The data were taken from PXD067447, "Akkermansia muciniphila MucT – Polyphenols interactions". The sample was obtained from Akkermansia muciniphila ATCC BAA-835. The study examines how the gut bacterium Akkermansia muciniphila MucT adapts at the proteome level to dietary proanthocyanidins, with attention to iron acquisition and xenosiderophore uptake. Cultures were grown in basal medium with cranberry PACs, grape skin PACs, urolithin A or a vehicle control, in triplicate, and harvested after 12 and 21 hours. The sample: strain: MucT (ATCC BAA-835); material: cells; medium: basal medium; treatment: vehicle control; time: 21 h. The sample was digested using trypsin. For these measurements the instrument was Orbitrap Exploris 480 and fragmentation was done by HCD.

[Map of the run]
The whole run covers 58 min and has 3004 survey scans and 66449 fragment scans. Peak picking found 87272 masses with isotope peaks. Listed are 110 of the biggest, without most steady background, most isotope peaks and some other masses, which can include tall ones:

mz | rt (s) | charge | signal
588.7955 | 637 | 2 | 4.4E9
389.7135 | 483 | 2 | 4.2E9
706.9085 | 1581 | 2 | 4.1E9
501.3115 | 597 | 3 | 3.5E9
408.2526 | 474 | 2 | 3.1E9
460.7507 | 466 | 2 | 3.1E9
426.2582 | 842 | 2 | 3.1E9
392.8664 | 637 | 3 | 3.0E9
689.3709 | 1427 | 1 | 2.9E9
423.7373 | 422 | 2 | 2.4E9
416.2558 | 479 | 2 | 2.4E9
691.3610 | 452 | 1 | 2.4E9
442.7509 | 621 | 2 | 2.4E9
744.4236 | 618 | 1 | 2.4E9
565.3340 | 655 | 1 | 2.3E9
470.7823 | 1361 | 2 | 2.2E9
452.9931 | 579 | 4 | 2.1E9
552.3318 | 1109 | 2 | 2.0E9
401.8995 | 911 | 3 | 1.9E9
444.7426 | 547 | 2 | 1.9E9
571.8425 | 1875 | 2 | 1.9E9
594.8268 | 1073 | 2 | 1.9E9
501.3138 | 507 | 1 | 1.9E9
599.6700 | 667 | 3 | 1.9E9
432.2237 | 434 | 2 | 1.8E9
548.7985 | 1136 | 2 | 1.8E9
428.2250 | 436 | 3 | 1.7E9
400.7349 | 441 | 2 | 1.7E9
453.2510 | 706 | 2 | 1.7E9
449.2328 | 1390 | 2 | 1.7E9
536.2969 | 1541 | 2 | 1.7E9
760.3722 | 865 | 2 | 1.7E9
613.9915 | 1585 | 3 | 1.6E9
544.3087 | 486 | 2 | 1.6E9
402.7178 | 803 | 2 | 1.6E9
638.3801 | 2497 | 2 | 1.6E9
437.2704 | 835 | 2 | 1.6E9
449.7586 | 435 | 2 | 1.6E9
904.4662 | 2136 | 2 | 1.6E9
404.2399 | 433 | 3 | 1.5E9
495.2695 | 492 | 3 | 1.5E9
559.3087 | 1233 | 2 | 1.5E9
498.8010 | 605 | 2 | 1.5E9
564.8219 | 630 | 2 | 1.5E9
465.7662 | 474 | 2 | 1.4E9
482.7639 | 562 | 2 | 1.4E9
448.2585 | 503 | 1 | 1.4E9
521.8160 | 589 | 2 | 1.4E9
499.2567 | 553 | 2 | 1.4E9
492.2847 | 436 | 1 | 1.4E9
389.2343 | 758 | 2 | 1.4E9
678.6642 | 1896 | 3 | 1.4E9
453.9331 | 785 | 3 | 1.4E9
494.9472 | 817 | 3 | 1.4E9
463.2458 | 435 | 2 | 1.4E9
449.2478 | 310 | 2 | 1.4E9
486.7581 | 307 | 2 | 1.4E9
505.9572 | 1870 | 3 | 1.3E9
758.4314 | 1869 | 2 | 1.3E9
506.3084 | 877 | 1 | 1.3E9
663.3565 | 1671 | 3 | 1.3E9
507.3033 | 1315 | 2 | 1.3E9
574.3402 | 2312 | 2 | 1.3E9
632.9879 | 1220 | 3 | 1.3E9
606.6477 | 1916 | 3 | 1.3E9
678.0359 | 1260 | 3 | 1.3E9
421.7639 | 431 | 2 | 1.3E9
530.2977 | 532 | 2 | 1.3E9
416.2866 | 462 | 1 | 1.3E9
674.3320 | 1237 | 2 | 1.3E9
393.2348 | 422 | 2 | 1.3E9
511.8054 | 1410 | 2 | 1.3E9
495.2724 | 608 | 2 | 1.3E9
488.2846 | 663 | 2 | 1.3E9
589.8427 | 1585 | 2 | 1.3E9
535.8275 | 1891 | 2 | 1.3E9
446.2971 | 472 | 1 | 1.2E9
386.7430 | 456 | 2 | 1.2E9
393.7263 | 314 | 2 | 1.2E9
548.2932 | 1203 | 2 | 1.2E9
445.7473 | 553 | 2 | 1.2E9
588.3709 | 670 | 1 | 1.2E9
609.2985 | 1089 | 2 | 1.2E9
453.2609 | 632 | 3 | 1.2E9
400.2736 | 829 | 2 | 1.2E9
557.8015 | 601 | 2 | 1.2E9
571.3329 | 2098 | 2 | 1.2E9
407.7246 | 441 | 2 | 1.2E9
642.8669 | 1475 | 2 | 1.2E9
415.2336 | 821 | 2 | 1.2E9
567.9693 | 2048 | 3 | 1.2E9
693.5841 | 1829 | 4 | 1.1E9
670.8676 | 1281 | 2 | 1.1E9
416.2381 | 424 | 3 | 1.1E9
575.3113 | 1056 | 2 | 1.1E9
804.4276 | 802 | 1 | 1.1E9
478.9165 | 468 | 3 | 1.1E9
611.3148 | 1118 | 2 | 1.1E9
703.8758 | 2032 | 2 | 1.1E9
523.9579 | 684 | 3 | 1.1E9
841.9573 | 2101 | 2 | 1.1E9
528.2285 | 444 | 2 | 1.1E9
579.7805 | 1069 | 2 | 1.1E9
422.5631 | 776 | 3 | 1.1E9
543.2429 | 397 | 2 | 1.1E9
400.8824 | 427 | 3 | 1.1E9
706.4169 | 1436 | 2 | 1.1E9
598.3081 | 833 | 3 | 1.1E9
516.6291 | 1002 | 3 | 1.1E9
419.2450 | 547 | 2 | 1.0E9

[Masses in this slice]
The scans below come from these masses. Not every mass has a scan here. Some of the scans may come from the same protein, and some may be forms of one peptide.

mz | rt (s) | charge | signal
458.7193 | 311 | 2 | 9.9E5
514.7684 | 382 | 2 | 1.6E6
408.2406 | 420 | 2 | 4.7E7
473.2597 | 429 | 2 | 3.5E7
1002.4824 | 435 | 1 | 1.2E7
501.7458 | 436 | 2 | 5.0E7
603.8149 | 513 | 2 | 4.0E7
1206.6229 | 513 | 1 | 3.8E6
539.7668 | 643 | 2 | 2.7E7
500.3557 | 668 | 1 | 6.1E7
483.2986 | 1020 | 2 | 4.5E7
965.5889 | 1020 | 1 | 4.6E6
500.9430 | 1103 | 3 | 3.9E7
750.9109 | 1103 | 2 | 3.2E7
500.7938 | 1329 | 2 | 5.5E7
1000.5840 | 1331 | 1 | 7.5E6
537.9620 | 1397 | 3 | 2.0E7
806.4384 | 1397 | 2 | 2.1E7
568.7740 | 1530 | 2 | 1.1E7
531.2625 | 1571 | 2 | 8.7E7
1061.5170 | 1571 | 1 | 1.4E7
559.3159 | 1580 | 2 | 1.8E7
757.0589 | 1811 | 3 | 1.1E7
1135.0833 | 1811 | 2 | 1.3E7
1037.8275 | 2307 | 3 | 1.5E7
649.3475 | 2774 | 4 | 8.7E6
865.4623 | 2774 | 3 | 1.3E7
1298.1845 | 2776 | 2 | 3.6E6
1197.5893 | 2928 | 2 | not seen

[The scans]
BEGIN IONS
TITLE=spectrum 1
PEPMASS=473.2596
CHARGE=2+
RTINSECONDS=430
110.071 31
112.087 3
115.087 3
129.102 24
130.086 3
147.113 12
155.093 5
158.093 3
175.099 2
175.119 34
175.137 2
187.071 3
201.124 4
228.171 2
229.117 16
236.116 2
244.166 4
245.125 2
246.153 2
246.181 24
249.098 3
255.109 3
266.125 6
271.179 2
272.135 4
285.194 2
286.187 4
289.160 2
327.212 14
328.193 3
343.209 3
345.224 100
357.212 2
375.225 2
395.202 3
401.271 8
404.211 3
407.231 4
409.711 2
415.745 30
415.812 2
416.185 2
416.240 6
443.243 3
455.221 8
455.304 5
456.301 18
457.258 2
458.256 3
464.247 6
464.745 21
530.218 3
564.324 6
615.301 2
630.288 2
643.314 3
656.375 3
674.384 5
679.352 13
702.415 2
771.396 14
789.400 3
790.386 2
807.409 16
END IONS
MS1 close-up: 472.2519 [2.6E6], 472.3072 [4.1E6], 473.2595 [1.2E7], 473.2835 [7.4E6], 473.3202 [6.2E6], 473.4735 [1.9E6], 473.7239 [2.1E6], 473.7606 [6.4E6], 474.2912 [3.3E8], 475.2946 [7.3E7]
What it could be: {"DREELKR": "95%"}
Protein: Sel1 domain protein repeat-containing protein (Amuc_1976, B2UNS3)
Labelled peaks: imm(R-NH3) 112.09, y1-NH3 158.09, y1 175.12, b2-NH3 255.11, b2 272.14, y2-NH3 286.19, y6-NH3^2 407.23, y6^2 415.75, parent-H2O^2 464.25, parent-NH3^2 464.75, b4 530.22, b5 643.31, y5-H2O 656.38, y5 674.38, b6 771.40

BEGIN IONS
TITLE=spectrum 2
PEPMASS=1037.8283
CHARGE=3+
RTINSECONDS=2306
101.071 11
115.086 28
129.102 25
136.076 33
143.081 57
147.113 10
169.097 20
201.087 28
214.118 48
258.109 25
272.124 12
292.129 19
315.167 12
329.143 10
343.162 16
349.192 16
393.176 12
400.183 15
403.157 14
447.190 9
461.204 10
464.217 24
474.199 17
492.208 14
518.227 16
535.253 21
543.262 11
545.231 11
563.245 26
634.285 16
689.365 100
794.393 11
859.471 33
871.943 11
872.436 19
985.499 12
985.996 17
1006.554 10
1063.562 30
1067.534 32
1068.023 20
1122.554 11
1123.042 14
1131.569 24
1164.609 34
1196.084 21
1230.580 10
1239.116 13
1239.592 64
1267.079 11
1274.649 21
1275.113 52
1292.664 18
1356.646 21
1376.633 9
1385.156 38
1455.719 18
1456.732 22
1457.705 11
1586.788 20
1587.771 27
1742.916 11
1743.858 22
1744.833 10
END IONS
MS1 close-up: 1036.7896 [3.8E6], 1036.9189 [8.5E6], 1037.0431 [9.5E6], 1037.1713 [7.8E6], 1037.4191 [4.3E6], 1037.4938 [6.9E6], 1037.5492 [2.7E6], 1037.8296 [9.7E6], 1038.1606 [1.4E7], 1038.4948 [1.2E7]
What it could be: {"AAAEGYASEQYN(+0.98)LGVMYQTGFGLPKDMAK": "35%", "AAAEGYASEQYNLGVMYQ(+0.98)TGFGLPKDMAK": "20%", "AAAEGYASEQ(+0.98)YNLGVMYQTGFGLPKDMAK": "5%", "other": "40%"}
Protein: Sel1 domain protein repeat-containing protein (Amuc_1976, B2UNS3), if the peptide is right
Labelled peaks under the best match: imm(Q) 101.07, a2 115.09, y1-H2O 129.10, imm(Y) 136.08, b2 143.08, y1 147.11, internal AE 201.09, b3 214.12, internal EQ 258.11, internal AAE 272.12, internal QY 292.13, a4 315.17, b4 343.16, y3 349.19, internal YQT 393.18, b5 400.18, y4-NH3 447.19, y4 464.22, a6 535.25, internal PKDMA 543.26, b6-H2O 545.23, b6 563.25, b7 634.29, y6 689.37, y8 859.47, y16^2 871.94, y18^2 986.00, y9 1006.55, y10 1063.56, y19^2 1067.53, y20-H2O^2 1122.55, y20-NH3^2 1123.04, y20^2 1131.57, y11 1164.61, y21^2 1196.08, y22-H2O^2 1230.58, y22^2 1239.59, y12-H2O 1274.65, y23^2 1275.11, y12 1292.66, y24^2 1356.65, y25-NH3^2 1376.63, y25^2 1385.16, y13 1455.72, y13 iso1 1456.73, y14 1586.79

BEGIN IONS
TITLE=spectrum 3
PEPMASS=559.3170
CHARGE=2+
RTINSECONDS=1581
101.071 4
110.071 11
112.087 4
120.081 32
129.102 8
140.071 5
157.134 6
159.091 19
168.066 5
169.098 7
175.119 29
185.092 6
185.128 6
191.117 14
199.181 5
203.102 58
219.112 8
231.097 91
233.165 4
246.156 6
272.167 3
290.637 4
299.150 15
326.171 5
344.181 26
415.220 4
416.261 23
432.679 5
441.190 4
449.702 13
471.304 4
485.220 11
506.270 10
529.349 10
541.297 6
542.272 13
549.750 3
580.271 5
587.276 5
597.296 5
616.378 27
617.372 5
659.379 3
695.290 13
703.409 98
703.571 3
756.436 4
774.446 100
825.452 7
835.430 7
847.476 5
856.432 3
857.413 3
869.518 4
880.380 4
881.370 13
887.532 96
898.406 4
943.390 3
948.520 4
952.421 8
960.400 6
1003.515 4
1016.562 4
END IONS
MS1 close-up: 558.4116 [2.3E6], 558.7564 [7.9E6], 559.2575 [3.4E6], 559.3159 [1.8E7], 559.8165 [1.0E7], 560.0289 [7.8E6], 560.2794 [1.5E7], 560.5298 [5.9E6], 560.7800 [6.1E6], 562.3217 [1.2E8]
What it could be: {"TELASSLGLAR": "99%"}
Protein: Uncharacterized protein (Amuc_1663, B2UM37)
Labelled peaks: imm(R-NH3) 112.09, internal LA-CO 157.13, y1 175.12, internal LA 185.13, a2 203.10, b2 231.10, y2 246.16, b3-H2O 326.17, b3 344.18, b4 415.22, y4 416.26, y5 529.35, y6 616.38, y7 703.41, y8-H2O 756.44, y8 774.45, y9-H2O 869.52, y9 887.53

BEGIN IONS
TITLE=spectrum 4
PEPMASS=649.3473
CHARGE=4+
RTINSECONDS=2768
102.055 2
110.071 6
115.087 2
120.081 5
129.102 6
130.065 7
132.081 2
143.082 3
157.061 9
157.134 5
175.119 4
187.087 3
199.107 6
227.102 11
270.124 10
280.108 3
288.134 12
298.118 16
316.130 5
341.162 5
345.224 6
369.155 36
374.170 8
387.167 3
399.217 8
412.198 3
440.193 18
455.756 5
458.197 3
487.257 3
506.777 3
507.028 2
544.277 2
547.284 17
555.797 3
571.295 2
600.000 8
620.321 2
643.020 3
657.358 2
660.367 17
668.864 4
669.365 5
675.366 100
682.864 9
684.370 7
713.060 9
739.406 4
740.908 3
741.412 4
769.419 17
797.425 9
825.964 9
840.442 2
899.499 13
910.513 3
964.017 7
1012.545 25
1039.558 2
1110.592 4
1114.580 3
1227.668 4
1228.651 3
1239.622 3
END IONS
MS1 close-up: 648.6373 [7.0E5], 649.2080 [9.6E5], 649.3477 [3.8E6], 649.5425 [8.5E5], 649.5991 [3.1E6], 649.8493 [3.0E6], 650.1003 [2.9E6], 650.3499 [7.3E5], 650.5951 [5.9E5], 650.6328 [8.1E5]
What it could be: {"EWAAIPEFLGLKEAELHISDAVR": "99%"}
Protein: Sel1 domain protein repeat-containing protein (Amuc_1976, B2UNS3)
Labelled peaks: a1 102.06, imm(H) 110.07, internal AA-CO 115.09, imm(F) 120.08, internal AA 143.08, y1 175.12, internal PE-CO 199.11, internal PE 227.10, a2 288.13, b2-H2O 298.12, b2 316.13, y3 345.22, b3-H2O 369.16, internal PEF 374.17, b3 387.17, y7^2 399.22, b4-H2O 440.19, y8^2 455.76, internal IPEF 487.26, internal PEFLG 544.28, y5 547.28, y10^2 555.80, y16^3 600.00, y11^2 620.32, y17^3 643.02, internal PEFLGL 657.36, y6 660.37, b12-H2O^2 669.37, y18^3 675.37, y12^2 684.37, y19^3 713.06, y13^2 740.91, y13^2 iso1 741.41, y14^2 769.42, y7 797.43, y15^2 825.96, y16^2 899.50, y8 910.51, y17^2 964.02, y18^2 1012.55, y9 1039.56, y10 1110.59, y11 1239.62

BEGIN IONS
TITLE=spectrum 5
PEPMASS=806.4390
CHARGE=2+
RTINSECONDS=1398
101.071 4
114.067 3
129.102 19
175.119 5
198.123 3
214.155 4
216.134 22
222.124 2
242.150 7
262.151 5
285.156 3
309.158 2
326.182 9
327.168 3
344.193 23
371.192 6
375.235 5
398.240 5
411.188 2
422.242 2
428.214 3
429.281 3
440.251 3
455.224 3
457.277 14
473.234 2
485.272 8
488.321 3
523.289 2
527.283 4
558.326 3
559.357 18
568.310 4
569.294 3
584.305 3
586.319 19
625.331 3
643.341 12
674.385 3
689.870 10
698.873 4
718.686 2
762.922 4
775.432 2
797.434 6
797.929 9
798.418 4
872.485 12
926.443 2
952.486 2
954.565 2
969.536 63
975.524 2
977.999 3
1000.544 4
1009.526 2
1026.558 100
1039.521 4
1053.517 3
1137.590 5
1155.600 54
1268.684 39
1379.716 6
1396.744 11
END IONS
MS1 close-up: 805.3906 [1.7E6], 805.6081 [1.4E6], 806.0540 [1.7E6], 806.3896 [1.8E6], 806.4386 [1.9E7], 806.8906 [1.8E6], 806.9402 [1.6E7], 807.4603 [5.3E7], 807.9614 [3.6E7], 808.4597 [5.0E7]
What it could be: {"SKQLEGPPTDALLSR": "99%"}
Protein: Sel1 domain protein repeat-containing protein (Amuc_1976, B2UNS3)
Labelled peaks: imm(Q) 101.07, y1 175.12, b2-H2O 198.12, internal QL-CO 214.16, b2 216.13, internal QL 242.15, y2 262.15, b3-H2O 326.18, b3-NH3 327.17, b3 344.19, internal QLE 371.19, y3 375.24, internal PPTD 411.19, internal QLEG 428.21, a4 429.28, b4-NH3 440.25, b4 457.28, y9^2 485.27, y4 488.32, a5 558.33, y5 559.36, b5-H2O 568.31, b5-NH3 569.29, b5 586.32, b6-H2O 625.33, b6 643.34, y6 674.39, y13-H2O^2 689.87, y13^2 698.87, y14^2 762.92, y7 775.43, parent-H2O^2 797.43, parent-NH3^2 797.93, y8 872.49, y9 969.54, y10-NH3 1009.53, y10 1026.56, b10 1053.52, y11-H2O 1137.59, y11 1155.60, y12 1268.68, y13-NH3 1379.72, y13 1396.74

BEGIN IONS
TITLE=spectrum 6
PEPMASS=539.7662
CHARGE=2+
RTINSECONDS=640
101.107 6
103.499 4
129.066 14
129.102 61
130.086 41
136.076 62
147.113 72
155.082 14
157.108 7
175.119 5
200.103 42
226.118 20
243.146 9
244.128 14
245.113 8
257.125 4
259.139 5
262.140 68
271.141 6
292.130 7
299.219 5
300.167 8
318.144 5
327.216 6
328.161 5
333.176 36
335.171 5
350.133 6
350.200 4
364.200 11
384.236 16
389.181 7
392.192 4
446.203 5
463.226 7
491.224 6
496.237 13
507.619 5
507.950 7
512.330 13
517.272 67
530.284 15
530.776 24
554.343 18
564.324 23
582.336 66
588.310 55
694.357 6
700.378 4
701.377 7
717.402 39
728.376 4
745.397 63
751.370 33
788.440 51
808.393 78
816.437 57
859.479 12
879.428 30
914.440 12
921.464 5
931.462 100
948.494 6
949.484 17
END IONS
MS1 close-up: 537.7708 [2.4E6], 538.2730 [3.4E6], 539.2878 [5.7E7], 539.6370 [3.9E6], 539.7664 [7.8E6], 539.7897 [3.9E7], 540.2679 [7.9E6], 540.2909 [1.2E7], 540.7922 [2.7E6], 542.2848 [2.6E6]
What it could be: {"AGAAGYAPSASR": "99%"}
Protein: Sel1 domain protein repeat-containing protein (Amuc_1976, B2UNS3)
Labelled peaks: b2 129.07, imm(Y) 136.08, y1-H2O 157.11, y1 175.12, b3 200.10, a4 243.15, internal GAAG 257.13, b4 271.14, internal AGY 292.13, a5 300.17, b5 328.16, internal GYAP 389.18, b6 491.22, y5 517.27, y6 588.31, y7 751.37, y8 808.39, y9 879.43
Looks chimeric with: RGIGPTYADK, charge 2, m/z 539.29; its peaks: y1 147.11, y2 262.14, b3 327.22, y3 333.18, b4 384.24, y4 496.24, b6 582.34, b7 745.40, b8 816.44, y9 921.46, b9 931.46

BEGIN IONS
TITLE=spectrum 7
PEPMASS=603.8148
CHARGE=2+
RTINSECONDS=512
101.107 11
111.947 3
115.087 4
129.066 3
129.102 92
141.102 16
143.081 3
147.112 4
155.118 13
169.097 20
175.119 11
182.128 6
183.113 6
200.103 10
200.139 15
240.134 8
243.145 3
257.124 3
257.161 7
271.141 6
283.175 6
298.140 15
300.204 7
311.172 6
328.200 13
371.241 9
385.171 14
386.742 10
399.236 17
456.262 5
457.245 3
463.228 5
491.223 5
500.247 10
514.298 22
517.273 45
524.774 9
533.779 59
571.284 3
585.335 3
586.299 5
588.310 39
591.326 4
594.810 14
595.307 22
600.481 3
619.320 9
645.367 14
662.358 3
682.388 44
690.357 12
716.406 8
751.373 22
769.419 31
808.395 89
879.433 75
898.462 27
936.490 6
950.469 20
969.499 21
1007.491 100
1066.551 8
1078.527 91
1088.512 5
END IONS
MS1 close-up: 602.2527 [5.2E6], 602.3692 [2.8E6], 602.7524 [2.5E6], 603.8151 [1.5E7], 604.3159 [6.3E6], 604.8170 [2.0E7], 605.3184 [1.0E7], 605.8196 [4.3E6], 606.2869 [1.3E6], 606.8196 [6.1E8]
Against scan 6, the neutral mass is about 128.10 Da heavier. Shared peaks include scan 6's y1, y5, y6, y7, y8 and y9. Shifted by that mass: scan 6's b2 to 257.16 (b3 here), b3 to 328.20 (b4 here), b4 to 399.24 (b5 here), b6 to 619.32 (b7 here).
What it could be: {"KAGAAGYAPSASR": "99%"}
Protein: Sel1 domain protein repeat-containing protein (Amuc_1976, B2UNS3)
Labelled peaks: a1 101.11, internal AA-CO 115.09, internal AG 129.07, internal AP-CO 141.10, internal AA 143.08, internal AP 169.10, y1 175.12, b2-H2O 182.13, b2-NH3 183.11, internal AGA 200.10, b2 200.14, b3-NH3 240.13, internal GAAG 257.12, b3 257.16, internal AGAA 271.14, a4 300.20, b4-NH3 311.17, b4 328.20, a5 371.24, b5 399.24, y5-NH3 500.25, y5 517.27, y6-NH3 571.28, y6 588.31, a7 591.33, parent-H2O^2 594.81, parent-NH3^2 595.31, b7 619.32, a8 662.36, b8 690.36, y7 751.37, y8 808.40, y9 879.43, y10 950.47, y11 1007.49, y12 1078.53

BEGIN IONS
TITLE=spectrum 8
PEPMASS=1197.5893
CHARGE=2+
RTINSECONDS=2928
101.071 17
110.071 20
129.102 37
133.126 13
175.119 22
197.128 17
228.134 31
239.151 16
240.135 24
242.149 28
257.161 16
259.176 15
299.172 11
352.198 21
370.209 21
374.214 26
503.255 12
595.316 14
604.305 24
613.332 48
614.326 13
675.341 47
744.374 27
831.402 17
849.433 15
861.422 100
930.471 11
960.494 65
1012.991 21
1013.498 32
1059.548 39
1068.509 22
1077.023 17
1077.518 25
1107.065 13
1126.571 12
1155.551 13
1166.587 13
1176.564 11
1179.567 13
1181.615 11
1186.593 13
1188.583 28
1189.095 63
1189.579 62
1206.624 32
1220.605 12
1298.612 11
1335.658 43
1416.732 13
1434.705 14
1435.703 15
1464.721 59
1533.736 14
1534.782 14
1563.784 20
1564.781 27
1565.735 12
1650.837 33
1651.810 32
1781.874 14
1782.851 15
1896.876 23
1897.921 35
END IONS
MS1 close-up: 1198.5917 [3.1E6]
What it could be: {"AAVQKDMSVEEFVVWATEGAAR": "99%"}
Protein: Uncharacterized protein (Amuc_1663, B2UM37)
Labelled peaks: imm(Q) 101.07, y1 175.12, internal VQ 228.13, b3 242.15, internal QK 257.16, internal AVQ 299.17, b4-H2O 352.20, b4 370.21, y4 374.21, y5 503.26, b6-H2O 595.32, y6 604.31, b6 613.33, y7 675.34, b7 744.37, b8 831.40, y8 861.42, b9 930.47, y9 960.49, y18^2 1012.99, y18^2 iso1 1013.50, y10 1059.55, y19-NH3^2 1068.51, y19^2 1077.02, y19^2 iso1 1077.52, y20^2 1126.57, parent-H2O^2 1188.58, parent-NH3^2 1189.10, y11 1206.62, y12 1335.66, b13 1434.71, b13 iso1 1435.70, y13 1464.72, y14 1563.78, y14 iso1 1564.78, y15 1650.84, y16 1781.87, y17 1896.88

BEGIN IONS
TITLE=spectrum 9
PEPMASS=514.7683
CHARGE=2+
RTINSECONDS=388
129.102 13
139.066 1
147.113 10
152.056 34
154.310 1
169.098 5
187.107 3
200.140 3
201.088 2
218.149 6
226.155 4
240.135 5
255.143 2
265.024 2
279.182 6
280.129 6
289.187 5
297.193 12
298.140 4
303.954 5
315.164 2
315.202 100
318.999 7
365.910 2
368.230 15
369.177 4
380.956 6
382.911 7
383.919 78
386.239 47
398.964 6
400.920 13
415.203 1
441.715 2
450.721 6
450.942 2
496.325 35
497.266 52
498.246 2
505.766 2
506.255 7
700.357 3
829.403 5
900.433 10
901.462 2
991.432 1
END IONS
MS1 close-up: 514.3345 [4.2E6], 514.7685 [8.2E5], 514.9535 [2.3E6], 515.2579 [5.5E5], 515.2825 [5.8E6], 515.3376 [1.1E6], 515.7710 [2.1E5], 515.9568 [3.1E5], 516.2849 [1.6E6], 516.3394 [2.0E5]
What it could be: {"KAEEMHRK": "90%"}
Protein: Sel1 domain protein repeat-containing protein (Amuc_1976, B2UNS3)
Labelled peaks: y1-H2O 129.10, y1 147.11, b2 200.14, y6^2 415.20, b7^2 441.72, y7^2 450.72, parent-H2O^2 505.77, parent-NH3^2 506.26, y5 700.36, y6 829.40, y7 900.43

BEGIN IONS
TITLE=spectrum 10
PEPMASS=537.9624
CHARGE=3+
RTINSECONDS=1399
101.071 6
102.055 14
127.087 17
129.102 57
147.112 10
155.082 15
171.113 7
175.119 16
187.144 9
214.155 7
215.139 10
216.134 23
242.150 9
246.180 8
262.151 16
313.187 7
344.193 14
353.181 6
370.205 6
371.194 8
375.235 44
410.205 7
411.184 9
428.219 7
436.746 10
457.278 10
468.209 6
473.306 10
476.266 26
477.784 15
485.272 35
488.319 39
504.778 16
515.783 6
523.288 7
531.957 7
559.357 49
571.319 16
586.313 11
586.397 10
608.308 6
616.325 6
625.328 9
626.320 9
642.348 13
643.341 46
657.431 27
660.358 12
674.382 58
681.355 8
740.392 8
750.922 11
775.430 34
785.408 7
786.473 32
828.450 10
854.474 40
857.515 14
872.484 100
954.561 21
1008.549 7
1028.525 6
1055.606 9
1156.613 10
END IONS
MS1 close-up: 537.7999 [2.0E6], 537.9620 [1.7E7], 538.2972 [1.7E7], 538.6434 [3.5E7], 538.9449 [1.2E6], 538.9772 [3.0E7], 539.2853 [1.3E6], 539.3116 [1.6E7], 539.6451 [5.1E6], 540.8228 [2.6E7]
Same neutral mass as scan 5, in a different charge state and at about the same time. Recurring here: scan 5's y2, y3, y4, y5, y6, y7, y8 and y9^2.
What it could be: {"SKQLEGPPTDALLSR": "99%"}
Protein: Sel1 domain protein repeat-containing protein (Amuc_1976, B2UNS3)
Labelled peaks: imm(Q) 101.07, imm(E) 102.06, internal GP-CO 127.09, internal GP 155.08, y1 175.12, internal QL-CO 214.16, b2 216.13, internal QL 242.15, y2 262.15, b3 344.19, internal GPPT 353.18, internal QLE 371.19, y3 375.24, internal PPTD 411.18, y8^2 436.75, b4 457.28, y9-H2O^2 476.27, y9^2 485.27, y4 488.32, y10-H2O^2 504.78, parent-H2O^3 531.96, y5 559.36, b6-H2O 625.33, b6-NH3 626.32, b6 643.34, y6 674.38, b7 740.39, y7 775.43, y8-H2O 854.47, y8 872.48, y10-H2O 1008.55
Looks chimeric with: LTDKTTPAEALQVVK, charge 3, m/z 538.64; its peaks: y1 147.11, b2 215.14, y2 246.18, y4 473.31, y5 586.40, y6 657.43, b6 660.36, y7 786.47, b8 828.45, y8 857.52, y9 954.56, b10 1028.53, y10 1055.61

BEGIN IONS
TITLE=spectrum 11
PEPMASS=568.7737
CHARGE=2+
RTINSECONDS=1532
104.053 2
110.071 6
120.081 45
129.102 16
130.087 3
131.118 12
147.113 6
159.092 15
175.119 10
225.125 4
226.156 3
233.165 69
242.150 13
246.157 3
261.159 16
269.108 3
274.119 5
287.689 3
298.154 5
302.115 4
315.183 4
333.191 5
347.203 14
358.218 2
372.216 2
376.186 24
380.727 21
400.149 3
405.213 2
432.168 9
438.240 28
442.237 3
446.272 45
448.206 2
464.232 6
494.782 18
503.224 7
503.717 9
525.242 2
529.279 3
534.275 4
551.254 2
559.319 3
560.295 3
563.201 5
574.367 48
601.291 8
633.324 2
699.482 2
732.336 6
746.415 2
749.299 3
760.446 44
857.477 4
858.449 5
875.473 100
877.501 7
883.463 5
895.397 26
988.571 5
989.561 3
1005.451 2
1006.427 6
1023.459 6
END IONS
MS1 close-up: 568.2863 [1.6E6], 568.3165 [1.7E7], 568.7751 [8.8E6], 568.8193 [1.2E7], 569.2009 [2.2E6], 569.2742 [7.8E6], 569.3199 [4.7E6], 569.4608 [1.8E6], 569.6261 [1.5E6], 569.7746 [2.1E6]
What it could be: {"IQYMHMWK": "99%"}
Protein: Sel1 domain protein repeat-containing protein (Amuc_1976, B2UNS3)
Labelled peaks: imm(M) 104.05, imm(H) 110.07, y1-H2O 129.10, y1-NH3 130.09, y1 147.11, imm(W) 159.09, b2-NH3 225.13, b2 242.15, y2-H2O 315.18, y2 333.19, b3 405.21, y6^2 448.21, y3 464.23, y7-NH3^2 503.72, y4 601.29, y5 732.34, y6 895.40, y7-NH3 1006.43, y7 1023.46
Looks chimeric with: FIDWKVTAR, charge 2, m/z 568.32; its peaks: y1 175.12, y2 246.16, b2 261.16, y3 347.20, b3 376.19, y4 446.27, y5 574.37, y6 760.45, y7 875.47

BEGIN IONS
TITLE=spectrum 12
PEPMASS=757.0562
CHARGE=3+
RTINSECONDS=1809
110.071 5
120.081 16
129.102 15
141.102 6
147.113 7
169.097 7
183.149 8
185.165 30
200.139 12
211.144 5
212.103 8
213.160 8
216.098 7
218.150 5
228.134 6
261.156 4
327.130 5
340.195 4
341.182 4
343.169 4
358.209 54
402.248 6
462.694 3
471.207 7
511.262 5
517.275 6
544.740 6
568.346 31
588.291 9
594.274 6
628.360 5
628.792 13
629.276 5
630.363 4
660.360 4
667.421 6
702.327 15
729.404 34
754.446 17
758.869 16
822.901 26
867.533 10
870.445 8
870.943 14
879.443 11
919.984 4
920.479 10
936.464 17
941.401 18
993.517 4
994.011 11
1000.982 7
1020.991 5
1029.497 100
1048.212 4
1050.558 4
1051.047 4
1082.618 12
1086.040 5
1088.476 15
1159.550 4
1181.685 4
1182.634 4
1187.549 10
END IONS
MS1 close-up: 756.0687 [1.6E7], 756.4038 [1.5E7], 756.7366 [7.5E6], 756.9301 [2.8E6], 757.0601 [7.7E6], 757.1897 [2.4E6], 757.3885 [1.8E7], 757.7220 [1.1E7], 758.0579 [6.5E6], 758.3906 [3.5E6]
What it could be: {"GREPASNNDFVSQLSVPIPNK": "99%"}
Protein: Uncharacterized protein (Amuc_1663, B2UM37)
Labelled peaks: imm(F) 120.08, y1-H2O 129.10, y1 147.11, b4-NH3^2 212.10, y2 261.16, y3-H2O 340.20, y3-NH3 341.18, b3 343.17, y3 358.21, b9-NH3^2 462.69, b9^2 471.21, b5 511.26, b10^2 544.74, y5 568.35, b11^2 594.27, b12-H2O^2 628.79, b12-NH3^2 629.28, y6 667.42, y7 754.45, y8 867.53, y16-H2O^2 870.94, b9 941.40, y10 1082.62, b10 1088.48, a11 1159.55, y11 1181.69, b11 1187.55

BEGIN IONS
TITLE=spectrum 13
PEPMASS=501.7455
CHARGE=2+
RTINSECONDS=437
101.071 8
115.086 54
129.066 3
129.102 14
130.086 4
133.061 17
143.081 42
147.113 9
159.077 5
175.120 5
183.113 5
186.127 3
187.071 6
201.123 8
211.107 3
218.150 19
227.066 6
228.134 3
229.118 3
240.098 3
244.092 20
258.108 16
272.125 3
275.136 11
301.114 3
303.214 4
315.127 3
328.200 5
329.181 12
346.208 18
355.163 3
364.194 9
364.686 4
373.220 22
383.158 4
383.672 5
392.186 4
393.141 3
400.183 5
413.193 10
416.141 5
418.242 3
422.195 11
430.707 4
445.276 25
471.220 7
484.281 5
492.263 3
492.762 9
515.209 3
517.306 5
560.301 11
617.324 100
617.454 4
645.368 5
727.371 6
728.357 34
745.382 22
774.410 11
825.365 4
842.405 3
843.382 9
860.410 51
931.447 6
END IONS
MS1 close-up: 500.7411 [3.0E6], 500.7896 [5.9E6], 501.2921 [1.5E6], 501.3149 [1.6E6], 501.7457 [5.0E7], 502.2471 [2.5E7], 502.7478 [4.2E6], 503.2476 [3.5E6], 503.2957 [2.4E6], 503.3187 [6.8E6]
What it could be: {"AADQGDVQAK": "99%"}
Protein: Sel1 domain protein repeat-containing protein (Amuc_1976, B2UNS3)
Labelled peaks: imm(Q) 101.07, a2 115.09, y1-H2O 129.10, y1-NH3 130.09, b2 143.08, y1 147.11, internal AD-CO 159.08, internal AD 187.07, y2-NH3 201.12, y2 218.15, internal VQ 228.13, b3-H2O 240.10, internal DQ 244.09, b3 258.11, internal GDV 272.13, internal DQG 301.11, y3-H2O 328.20, y3-NH3 329.18, y3 346.21, y7-H2O^2 364.19, internal QGDV 400.18, internal DQGD 416.14, y8-NH3^2 422.20, y8^2 430.71, y4 445.28, y5 560.30, y6 617.32, y7-H2O 727.37, y7-NH3 728.36, y7 745.38, y8-H2O 842.41, y8-NH3 843.38, y8 860.41, y9 931.45

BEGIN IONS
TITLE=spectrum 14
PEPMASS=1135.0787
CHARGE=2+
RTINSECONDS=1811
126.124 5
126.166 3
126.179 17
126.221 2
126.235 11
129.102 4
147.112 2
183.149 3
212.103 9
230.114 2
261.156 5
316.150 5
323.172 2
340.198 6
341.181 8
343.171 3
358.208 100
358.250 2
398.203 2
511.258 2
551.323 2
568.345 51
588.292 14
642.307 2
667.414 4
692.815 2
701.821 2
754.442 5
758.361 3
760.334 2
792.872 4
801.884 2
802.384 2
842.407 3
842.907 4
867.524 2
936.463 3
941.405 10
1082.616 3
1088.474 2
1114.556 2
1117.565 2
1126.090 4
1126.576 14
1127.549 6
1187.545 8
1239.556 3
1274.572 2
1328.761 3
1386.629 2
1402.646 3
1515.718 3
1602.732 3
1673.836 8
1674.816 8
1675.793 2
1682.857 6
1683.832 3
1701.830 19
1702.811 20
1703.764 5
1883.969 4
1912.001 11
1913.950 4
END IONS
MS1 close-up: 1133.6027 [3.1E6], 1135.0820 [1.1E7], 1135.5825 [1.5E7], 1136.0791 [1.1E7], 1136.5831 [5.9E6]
Same neutral mass as scan 12, at another charge and at about the same time. Recurring here: scan 12's y1, y2, y3, y5, y6, y7, y8 and y10.
What it could be: {"GREPASNNDFVSQLSVPIPNK": "99%"}
Protein: Uncharacterized protein (Amuc_1663, B2UM37)
Labelled peaks: y1-H2O 129.10, y1 147.11, internal PN 212.10, y2 261.16, y3-H2O 340.20, y3-NH3 341.18, b3 343.17, y3 358.21, b5 511.26, y5-NH3 551.32, y5 568.35, y6 667.41, b13-H2O^2 692.82, b13^2 701.82, y7 754.44, b14^2 758.36, b15-H2O^2 792.87, b15^2 801.88, b15^2 iso1 802.38, b16-H2O^2 842.41, b16-NH3^2 842.91, y8 867.52, b9 941.41, y10 1082.62, b10 1088.47, parent-H2O^2 1126.09, parent-NH3^2 1126.58, b11 1187.55, b12 1274.57, y12 1328.76, b13 1402.65, b14 1515.72, b15 1602.73, b16 1701.83

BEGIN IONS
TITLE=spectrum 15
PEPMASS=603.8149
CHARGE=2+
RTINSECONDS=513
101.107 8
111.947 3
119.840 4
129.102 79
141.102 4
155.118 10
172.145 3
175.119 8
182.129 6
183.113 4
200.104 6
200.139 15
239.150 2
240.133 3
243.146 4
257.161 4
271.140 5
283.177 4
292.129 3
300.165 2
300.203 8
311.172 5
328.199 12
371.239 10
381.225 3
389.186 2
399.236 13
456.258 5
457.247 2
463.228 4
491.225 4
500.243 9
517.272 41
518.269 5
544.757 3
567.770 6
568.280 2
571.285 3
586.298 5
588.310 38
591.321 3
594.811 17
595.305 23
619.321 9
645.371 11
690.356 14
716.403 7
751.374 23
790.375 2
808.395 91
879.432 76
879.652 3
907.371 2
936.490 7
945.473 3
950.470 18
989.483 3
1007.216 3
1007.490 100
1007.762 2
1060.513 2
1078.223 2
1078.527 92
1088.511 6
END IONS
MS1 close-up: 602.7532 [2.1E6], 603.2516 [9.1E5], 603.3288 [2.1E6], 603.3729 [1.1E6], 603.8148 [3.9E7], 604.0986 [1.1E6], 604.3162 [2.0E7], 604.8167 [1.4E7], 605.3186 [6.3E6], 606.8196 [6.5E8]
Same precursor as scan 7 and at about the same time. Recurring here: scan 7's y5, y6, y7, y8, y9, y10, y11 and y12.
What it could be: {"KAGAAGYAPSASR": "99%"}
Protein: Sel1 domain protein repeat-containing protein (Amuc_1976, B2UNS3)
Labelled peaks: a1 101.11, a2 172.15, y1 175.12, b2-H2O 182.13, b2-NH3 183.11, internal AGA 200.10, b2 200.14, b3-H2O 239.15, b3-NH3 240.13, b3 257.16, internal AGAA 271.14, internal AGY 292.13, a4 300.20, b4-NH3 311.17, b4 328.20, a5 371.24, b5-H2O 381.23, b5 399.24, b6 456.26, y5-NH3 500.24, y5 517.27, y6-NH3 571.29, y6 588.31, a7 591.32, parent-H2O^2 594.81, parent-NH3^2 595.31, b7 619.32, b8 690.36, y7 751.37, y8 808.40, y9 879.43, b11 945.47, y10 950.47, y11-H2O 989.48, y11 1007.49, y12-H2O 1060.51, y12 1078.53

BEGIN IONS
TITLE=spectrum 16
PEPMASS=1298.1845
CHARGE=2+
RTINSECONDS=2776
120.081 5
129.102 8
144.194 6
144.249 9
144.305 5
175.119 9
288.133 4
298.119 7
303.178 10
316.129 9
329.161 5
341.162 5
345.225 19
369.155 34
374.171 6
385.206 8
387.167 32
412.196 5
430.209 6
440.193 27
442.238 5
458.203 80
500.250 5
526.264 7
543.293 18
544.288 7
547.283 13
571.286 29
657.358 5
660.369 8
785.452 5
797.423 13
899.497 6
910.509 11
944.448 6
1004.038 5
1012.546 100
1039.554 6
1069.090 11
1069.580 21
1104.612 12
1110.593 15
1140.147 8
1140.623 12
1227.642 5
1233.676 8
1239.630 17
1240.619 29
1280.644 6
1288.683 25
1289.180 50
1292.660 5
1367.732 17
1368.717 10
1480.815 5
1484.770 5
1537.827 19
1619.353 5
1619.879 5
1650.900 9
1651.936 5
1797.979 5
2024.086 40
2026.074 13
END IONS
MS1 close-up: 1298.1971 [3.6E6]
What it could be: {"EWAAIPEFLGLKEAELHISDAVR as its M+1 isotope": "99%"}
Protein: Sel1 domain protein repeat-containing protein (Amuc_1976, B2UNS3)
Labelled peaks: imm(F) 120.08, y1 175.12, a2 288.13, b2-H2O 298.12, b2 316.13, internal WAA 329.16, y3 345.23, b3-H2O 369.16, internal PEF 374.17, b3 387.17, a4 430.21, b4-H2O 440.19, y4-H2O 442.24, b4 458.20, a5 543.29, y5 547.28, b5 571.29, internal PEFLGL 657.36, y6 660.37, y7 797.42, y16^2 899.50, y8 910.51, b8 944.45, y18-NH3^2 1004.04, y18^2 1012.55, y9 1039.55, y19^2 1069.09, y20^2 1104.61, y10 1110.59, b11 1227.64, y11 1239.63, parent-H2O^2 1288.68, parent-NH3^2 1289.18, y12 1367.73, y13 1480.82, b13 1484.77, y14 1537.83, y15 1650.90, y16 1797.98, y18 2024.09

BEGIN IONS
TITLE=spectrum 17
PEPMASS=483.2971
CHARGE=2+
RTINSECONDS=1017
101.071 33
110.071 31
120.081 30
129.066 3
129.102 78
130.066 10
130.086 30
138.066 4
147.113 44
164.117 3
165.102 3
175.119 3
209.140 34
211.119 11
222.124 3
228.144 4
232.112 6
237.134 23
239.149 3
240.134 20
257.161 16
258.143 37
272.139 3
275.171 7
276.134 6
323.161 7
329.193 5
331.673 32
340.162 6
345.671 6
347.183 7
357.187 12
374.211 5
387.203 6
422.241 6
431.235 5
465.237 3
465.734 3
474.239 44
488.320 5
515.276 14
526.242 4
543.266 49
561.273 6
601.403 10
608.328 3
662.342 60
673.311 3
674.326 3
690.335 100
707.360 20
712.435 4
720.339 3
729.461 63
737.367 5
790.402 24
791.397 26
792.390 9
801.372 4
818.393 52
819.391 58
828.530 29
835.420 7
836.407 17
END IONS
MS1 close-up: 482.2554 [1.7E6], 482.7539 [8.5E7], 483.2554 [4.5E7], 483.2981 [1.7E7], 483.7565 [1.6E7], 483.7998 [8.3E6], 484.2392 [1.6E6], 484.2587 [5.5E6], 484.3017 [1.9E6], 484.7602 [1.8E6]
What it could be: {"HVQILISR": "99%"}
Protein: Uncharacterized protein (Amuc_1663, B2UM37)
Labelled peaks: imm(Q) 101.07, imm(H) 110.07, y1 175.12, a2 209.14, b2 237.13, b3-H2O 347.18, y4 488.32, y5 601.40, y6-NH3 712.44, y6 729.46, y7 828.53
Looks chimeric with: AREWFQK, charge 2, m/z 482.75; its peaks: y1 147.11, b2 228.14, y2 275.17, b3 357.19, y3 422.24, b4 543.27, b5 690.34, b6 818.39

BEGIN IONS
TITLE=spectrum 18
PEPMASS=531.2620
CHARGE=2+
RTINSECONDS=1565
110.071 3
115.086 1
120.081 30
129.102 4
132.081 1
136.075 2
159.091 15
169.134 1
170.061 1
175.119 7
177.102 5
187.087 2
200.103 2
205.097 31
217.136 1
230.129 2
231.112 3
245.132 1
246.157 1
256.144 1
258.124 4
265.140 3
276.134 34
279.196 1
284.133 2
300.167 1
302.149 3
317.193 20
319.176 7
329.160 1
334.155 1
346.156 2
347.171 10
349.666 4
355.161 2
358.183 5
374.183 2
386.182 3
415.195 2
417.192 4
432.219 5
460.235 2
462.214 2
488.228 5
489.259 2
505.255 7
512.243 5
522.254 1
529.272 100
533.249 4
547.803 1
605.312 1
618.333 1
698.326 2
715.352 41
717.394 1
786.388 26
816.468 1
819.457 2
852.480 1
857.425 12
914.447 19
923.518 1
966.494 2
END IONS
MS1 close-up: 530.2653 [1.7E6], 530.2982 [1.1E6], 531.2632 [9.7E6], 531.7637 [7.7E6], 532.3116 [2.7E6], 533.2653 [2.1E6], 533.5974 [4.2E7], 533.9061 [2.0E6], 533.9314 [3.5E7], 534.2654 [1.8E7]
What it could be: {"FGAAWPDAAR": "99%"}
Protein: Sel1 domain protein repeat-containing protein (Amuc_1976, B2UNS3)
Labelled peaks: imm(F) 120.08, imm(W) 159.09, y1 175.12, a2 177.10, b2-H2O 187.09, internal GAA 200.10, b2 205.10, y2 246.16, b3-H2O 258.12, y5^2 265.14, b3 276.13, y3-NH3 300.17, y3 317.19, a4 319.18, b4-H2O 329.16, b4 347.17, y6-NH3^2 349.67, internal PDAA 355.16, y6^2 358.18, internal GAAW 386.18, y4-NH3 415.20, y4 432.22, a5 505.26, y5-NH3 512.24, parent-H2O^2 522.25, y5 529.27, b5 533.25, y6-NH3 698.33, y6 715.35, y7 786.39, y8 857.43, y9 914.45

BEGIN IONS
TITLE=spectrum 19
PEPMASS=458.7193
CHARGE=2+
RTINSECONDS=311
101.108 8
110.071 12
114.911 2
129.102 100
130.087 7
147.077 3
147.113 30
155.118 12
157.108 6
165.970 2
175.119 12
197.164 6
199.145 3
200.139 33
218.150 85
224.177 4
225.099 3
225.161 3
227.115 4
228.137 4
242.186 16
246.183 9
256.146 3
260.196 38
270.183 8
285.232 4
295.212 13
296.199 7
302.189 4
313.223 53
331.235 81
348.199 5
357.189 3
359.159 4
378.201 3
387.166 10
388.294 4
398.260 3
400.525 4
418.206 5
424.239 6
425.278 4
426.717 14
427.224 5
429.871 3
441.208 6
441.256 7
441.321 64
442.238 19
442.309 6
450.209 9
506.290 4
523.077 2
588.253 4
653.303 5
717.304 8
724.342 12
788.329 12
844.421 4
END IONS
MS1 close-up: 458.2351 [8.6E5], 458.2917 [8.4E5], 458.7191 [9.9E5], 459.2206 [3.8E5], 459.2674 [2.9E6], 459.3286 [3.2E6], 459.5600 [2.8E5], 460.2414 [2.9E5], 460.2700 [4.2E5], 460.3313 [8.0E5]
Against scan 9, the neutral mass is about 112.10 Da lighter. Recurring here: scan 9's b2. Shifted by that mass, divided by the ion's charge: that scan's y5 to 588.25 (y4 here), y6 to 717.30 (y5 here), y6^2 to 359.16 (y5^2 here), y7 to 788.33 (y6 here).
What it could be: {"KAEEM(+15.99)HR": "90%"}
Protein: Sel1 domain protein repeat-containing protein (Amuc_1976, B2UNS3)
Labelled peaks: a1 101.11, imm(H) 110.07, y1-H2O 157.11, y1 175.12, b2 200.14, y5^2 359.16, parent-CH4SO^2 426.72, parent-NH3^2 450.21, y4 588.25, y5-CH4SO 653.30, y5 717.30, y6 788.33

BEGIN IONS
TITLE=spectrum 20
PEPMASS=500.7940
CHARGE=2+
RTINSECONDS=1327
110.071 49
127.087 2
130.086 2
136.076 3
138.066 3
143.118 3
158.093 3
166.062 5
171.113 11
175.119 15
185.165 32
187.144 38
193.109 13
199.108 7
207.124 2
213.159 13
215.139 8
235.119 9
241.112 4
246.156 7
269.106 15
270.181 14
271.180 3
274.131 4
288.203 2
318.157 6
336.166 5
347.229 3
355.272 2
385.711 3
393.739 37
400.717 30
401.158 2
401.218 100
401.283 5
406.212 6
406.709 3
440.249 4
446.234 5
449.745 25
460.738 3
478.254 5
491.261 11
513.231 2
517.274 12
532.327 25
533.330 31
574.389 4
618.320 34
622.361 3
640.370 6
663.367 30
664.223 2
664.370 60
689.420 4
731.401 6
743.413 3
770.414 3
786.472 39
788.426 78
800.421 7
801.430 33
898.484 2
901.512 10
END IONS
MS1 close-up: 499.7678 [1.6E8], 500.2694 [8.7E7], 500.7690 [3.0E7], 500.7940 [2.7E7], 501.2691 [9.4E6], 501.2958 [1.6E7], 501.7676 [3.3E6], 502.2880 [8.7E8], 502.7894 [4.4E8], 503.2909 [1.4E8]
What it could be: {"VLGLTAAEAR": "99%"}
Protein: Sel1 domain protein repeat-containing protein (Amuc_1976, B2UNS3)
Labelled peaks: y1-NH3 158.09, y1 175.12, a2 185.17, b2 213.16, y2 246.16, b3 270.18, y8-H2O^2 385.71, y4 446.23, y5 517.27, y6 618.32, y7 731.40, y8-H2O 770.41, y8 788.43, y9 901.51

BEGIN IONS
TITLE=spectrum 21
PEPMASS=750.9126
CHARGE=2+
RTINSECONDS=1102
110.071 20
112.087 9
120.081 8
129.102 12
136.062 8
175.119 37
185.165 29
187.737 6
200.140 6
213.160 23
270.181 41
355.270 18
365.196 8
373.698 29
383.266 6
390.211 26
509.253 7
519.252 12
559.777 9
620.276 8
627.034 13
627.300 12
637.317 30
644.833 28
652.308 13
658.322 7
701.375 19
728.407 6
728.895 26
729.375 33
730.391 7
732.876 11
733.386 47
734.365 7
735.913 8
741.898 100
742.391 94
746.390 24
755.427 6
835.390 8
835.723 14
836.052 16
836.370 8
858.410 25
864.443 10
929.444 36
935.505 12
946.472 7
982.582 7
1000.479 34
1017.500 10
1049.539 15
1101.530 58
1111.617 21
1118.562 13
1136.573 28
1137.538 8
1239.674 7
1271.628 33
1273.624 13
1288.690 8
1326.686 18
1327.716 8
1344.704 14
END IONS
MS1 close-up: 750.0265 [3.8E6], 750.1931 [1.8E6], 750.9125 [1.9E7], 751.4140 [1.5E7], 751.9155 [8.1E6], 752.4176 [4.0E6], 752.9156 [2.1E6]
Compared with scan 20, the neutral mass is about 500.24 Da heavier. The peaks in common include scan 20's b2, b3 and y1. Shifted by that mass: that scan's y2 to 746.39 (y6 here), y4 to 946.47 (y8 here), y5 to 1017.50 (y9 here), y6 to 1118.56 (y10 here).
What it could be: {"VLGLTAAEAREQSR": "99%"}
Protein: Sel1 domain protein repeat-containing protein (Amuc_1976, B2UNS3)
Labelled peaks: imm(R-NH3) 112.09, y1 175.12, a2 185.17, b2 213.16, b3 270.18, a4 355.27, b4 383.27, y3 390.21, y9^2 509.25, y4 519.25, y10^2 559.78, y12^2 644.83, y5-NH3 658.32, y13^2 701.38, y6-NH3 729.38, parent-H2O^2 741.90, parent-NH3^2 742.39, y6 746.39, b8 755.43, y7-NH3 858.41, y8-NH3 929.44, y8 946.47, b10 982.58, y9-NH3 1000.48, y9 1017.50, y10-NH3 1101.53, b11 1111.62, y10 1118.56, b12 1239.67, y12-NH3 1271.63, b13 1326.69
Looks chimeric with: QVHSNAIVFGGTDR, charge 2, m/z 750.88; its peaks: y6 652.31, y10 1049.54, y11 1136.57, y12 1273.62

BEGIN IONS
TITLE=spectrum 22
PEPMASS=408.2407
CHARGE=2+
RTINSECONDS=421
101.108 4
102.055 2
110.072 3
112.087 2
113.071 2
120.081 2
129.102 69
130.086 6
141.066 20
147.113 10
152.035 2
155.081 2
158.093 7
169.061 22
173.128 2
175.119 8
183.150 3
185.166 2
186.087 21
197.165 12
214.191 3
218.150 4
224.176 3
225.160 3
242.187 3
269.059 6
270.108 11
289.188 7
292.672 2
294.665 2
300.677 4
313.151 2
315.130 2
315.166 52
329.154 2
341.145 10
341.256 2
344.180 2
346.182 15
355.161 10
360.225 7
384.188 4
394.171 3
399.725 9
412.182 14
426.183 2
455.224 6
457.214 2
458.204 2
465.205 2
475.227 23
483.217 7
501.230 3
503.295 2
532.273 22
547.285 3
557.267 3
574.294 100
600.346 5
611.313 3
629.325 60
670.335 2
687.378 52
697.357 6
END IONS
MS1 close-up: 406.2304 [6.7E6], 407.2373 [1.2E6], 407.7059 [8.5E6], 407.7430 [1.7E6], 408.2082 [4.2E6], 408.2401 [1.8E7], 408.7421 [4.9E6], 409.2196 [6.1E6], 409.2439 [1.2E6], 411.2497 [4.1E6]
What it could be: {"KIVEGNR": "99%"}
Protein: Uncharacterized protein (Amuc_1663, B2UM37)
Labelled peaks: a1 101.11, imm(E) 102.06, imm(R-NH3) 112.09, y1-NH3 158.09, y1 175.12, a2 214.19, b2-H2O 224.18, b2-NH3 225.16, b2 242.19, y3-NH3 329.15, b3 341.26, y3 346.18, parent-NH3^2 399.73, y4-H2O 457.21, y4-NH3 458.20, y4 475.23, y5-NH3 557.27, y5 574.29, y6 687.38

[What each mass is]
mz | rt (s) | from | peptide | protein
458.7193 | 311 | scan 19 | KAEEM(+15.99)HR | Sel1 domain protein repeat-containing protein (B2UNS3)
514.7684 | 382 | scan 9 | KAEEMHRK | Sel1 domain protein repeat-containing protein (B2UNS3)
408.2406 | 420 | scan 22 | KIVEGNR | Uncharacterized protein (B2UM37)
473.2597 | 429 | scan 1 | DREELKR | Sel1 domain protein repeat-containing protein (B2UNS3)
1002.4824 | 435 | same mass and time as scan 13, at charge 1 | AADQGDVQAK | Sel1 domain protein repeat-containing protein (B2UNS3)
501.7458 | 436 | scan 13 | AADQGDVQAK | Sel1 domain protein repeat-containing protein (B2UNS3)
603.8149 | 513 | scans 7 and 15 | KAGAAGYAPSASR | Sel1 domain protein repeat-containing protein (B2UNS3)
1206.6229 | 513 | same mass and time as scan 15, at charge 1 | KAGAAGYAPSASR | Sel1 domain protein repeat-containing protein (B2UNS3)
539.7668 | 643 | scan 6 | AGAAGYAPSASR | Sel1 domain protein repeat-containing protein (B2UNS3)
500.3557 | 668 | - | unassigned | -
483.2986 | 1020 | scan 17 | HVQILISR | Uncharacterized protein (B2UM37)
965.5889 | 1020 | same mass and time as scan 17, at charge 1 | HVQILISR | Uncharacterized protein (B2UM37)
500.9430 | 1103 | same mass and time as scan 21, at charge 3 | VLGLTAAEAREQSR | Sel1 domain protein repeat-containing protein (B2UNS3)
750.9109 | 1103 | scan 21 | VLGLTAAEAREQSR | Sel1 domain protein repeat-containing protein (B2UNS3)
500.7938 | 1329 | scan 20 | VLGLTAAEAR | Sel1 domain protein repeat-containing protein (B2UNS3)
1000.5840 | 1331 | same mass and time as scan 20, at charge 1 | VLGLTAAEAR | Sel1 domain protein repeat-containing protein (B2UNS3)
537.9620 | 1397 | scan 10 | SKQLEGPPTDALLSR | Sel1 domain protein repeat-containing protein (B2UNS3)
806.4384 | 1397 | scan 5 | SKQLEGPPTDALLSR | Sel1 domain protein repeat-containing protein (B2UNS3)
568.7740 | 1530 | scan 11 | IQYMHMWK | Sel1 domain protein repeat-containing protein (B2UNS3)
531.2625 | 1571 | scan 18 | FGAAWPDAAR | Sel1 domain protein repeat-containing protein (B2UNS3)
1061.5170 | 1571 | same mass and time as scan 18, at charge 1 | FGAAWPDAAR | Sel1 domain protein repeat-containing protein (B2UNS3)
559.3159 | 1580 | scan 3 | TELASSLGLAR | Uncharacterized protein (B2UM37)
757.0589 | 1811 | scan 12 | GREPASNNDFVSQLSVPIPNK | Uncharacterized protein (B2UM37)
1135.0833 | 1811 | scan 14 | GREPASNNDFVSQLSVPIPNK | Uncharacterized protein (B2UM37)
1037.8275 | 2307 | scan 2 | AAAEGYASEQYN(+0.98)LGVMYQTGFGLPKDMAK (only a guess) | Sel1 domain protein repeat-containing protein (B2UNS3), if the peptide is right
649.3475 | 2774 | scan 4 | EWAAIPEFLGLKEAELHISDAVR | Sel1 domain protein repeat-containing protein (B2UNS3)
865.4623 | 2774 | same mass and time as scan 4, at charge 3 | EWAAIPEFLGLKEAELHISDAVR | Sel1 domain protein repeat-containing protein (B2UNS3)
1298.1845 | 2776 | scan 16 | EWAAIPEFLGLKEAELHISDAVR as its M+1 isotope | Sel1 domain protein repeat-containing protein (B2UNS3)
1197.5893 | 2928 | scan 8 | AAVQKDMSVEEFVVWATEGAAR | Uncharacterized protein (B2UM37)

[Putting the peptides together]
- Scans 1, 4, 5, 6, 7, 9, 10, 11, 13, 15, 16, 18, 19, 20 and 21: 12 peptides of Sel1 domain protein repeat-containing protein (Amuc_1976, B2UNS3). These scans cover residues 42-56, 141-148, 187-216, 262-305 and 346-355 of its 362 residues. Scan 2 may belong here too.
- Scans 3, 8, 12, 14, 17 and 22: 5 peptides of Uncharacterized protein (Amuc_1663, B2UM37). These scans cover residues 24-34, 49-56, 60-80 and 88-116 of its 118 residues.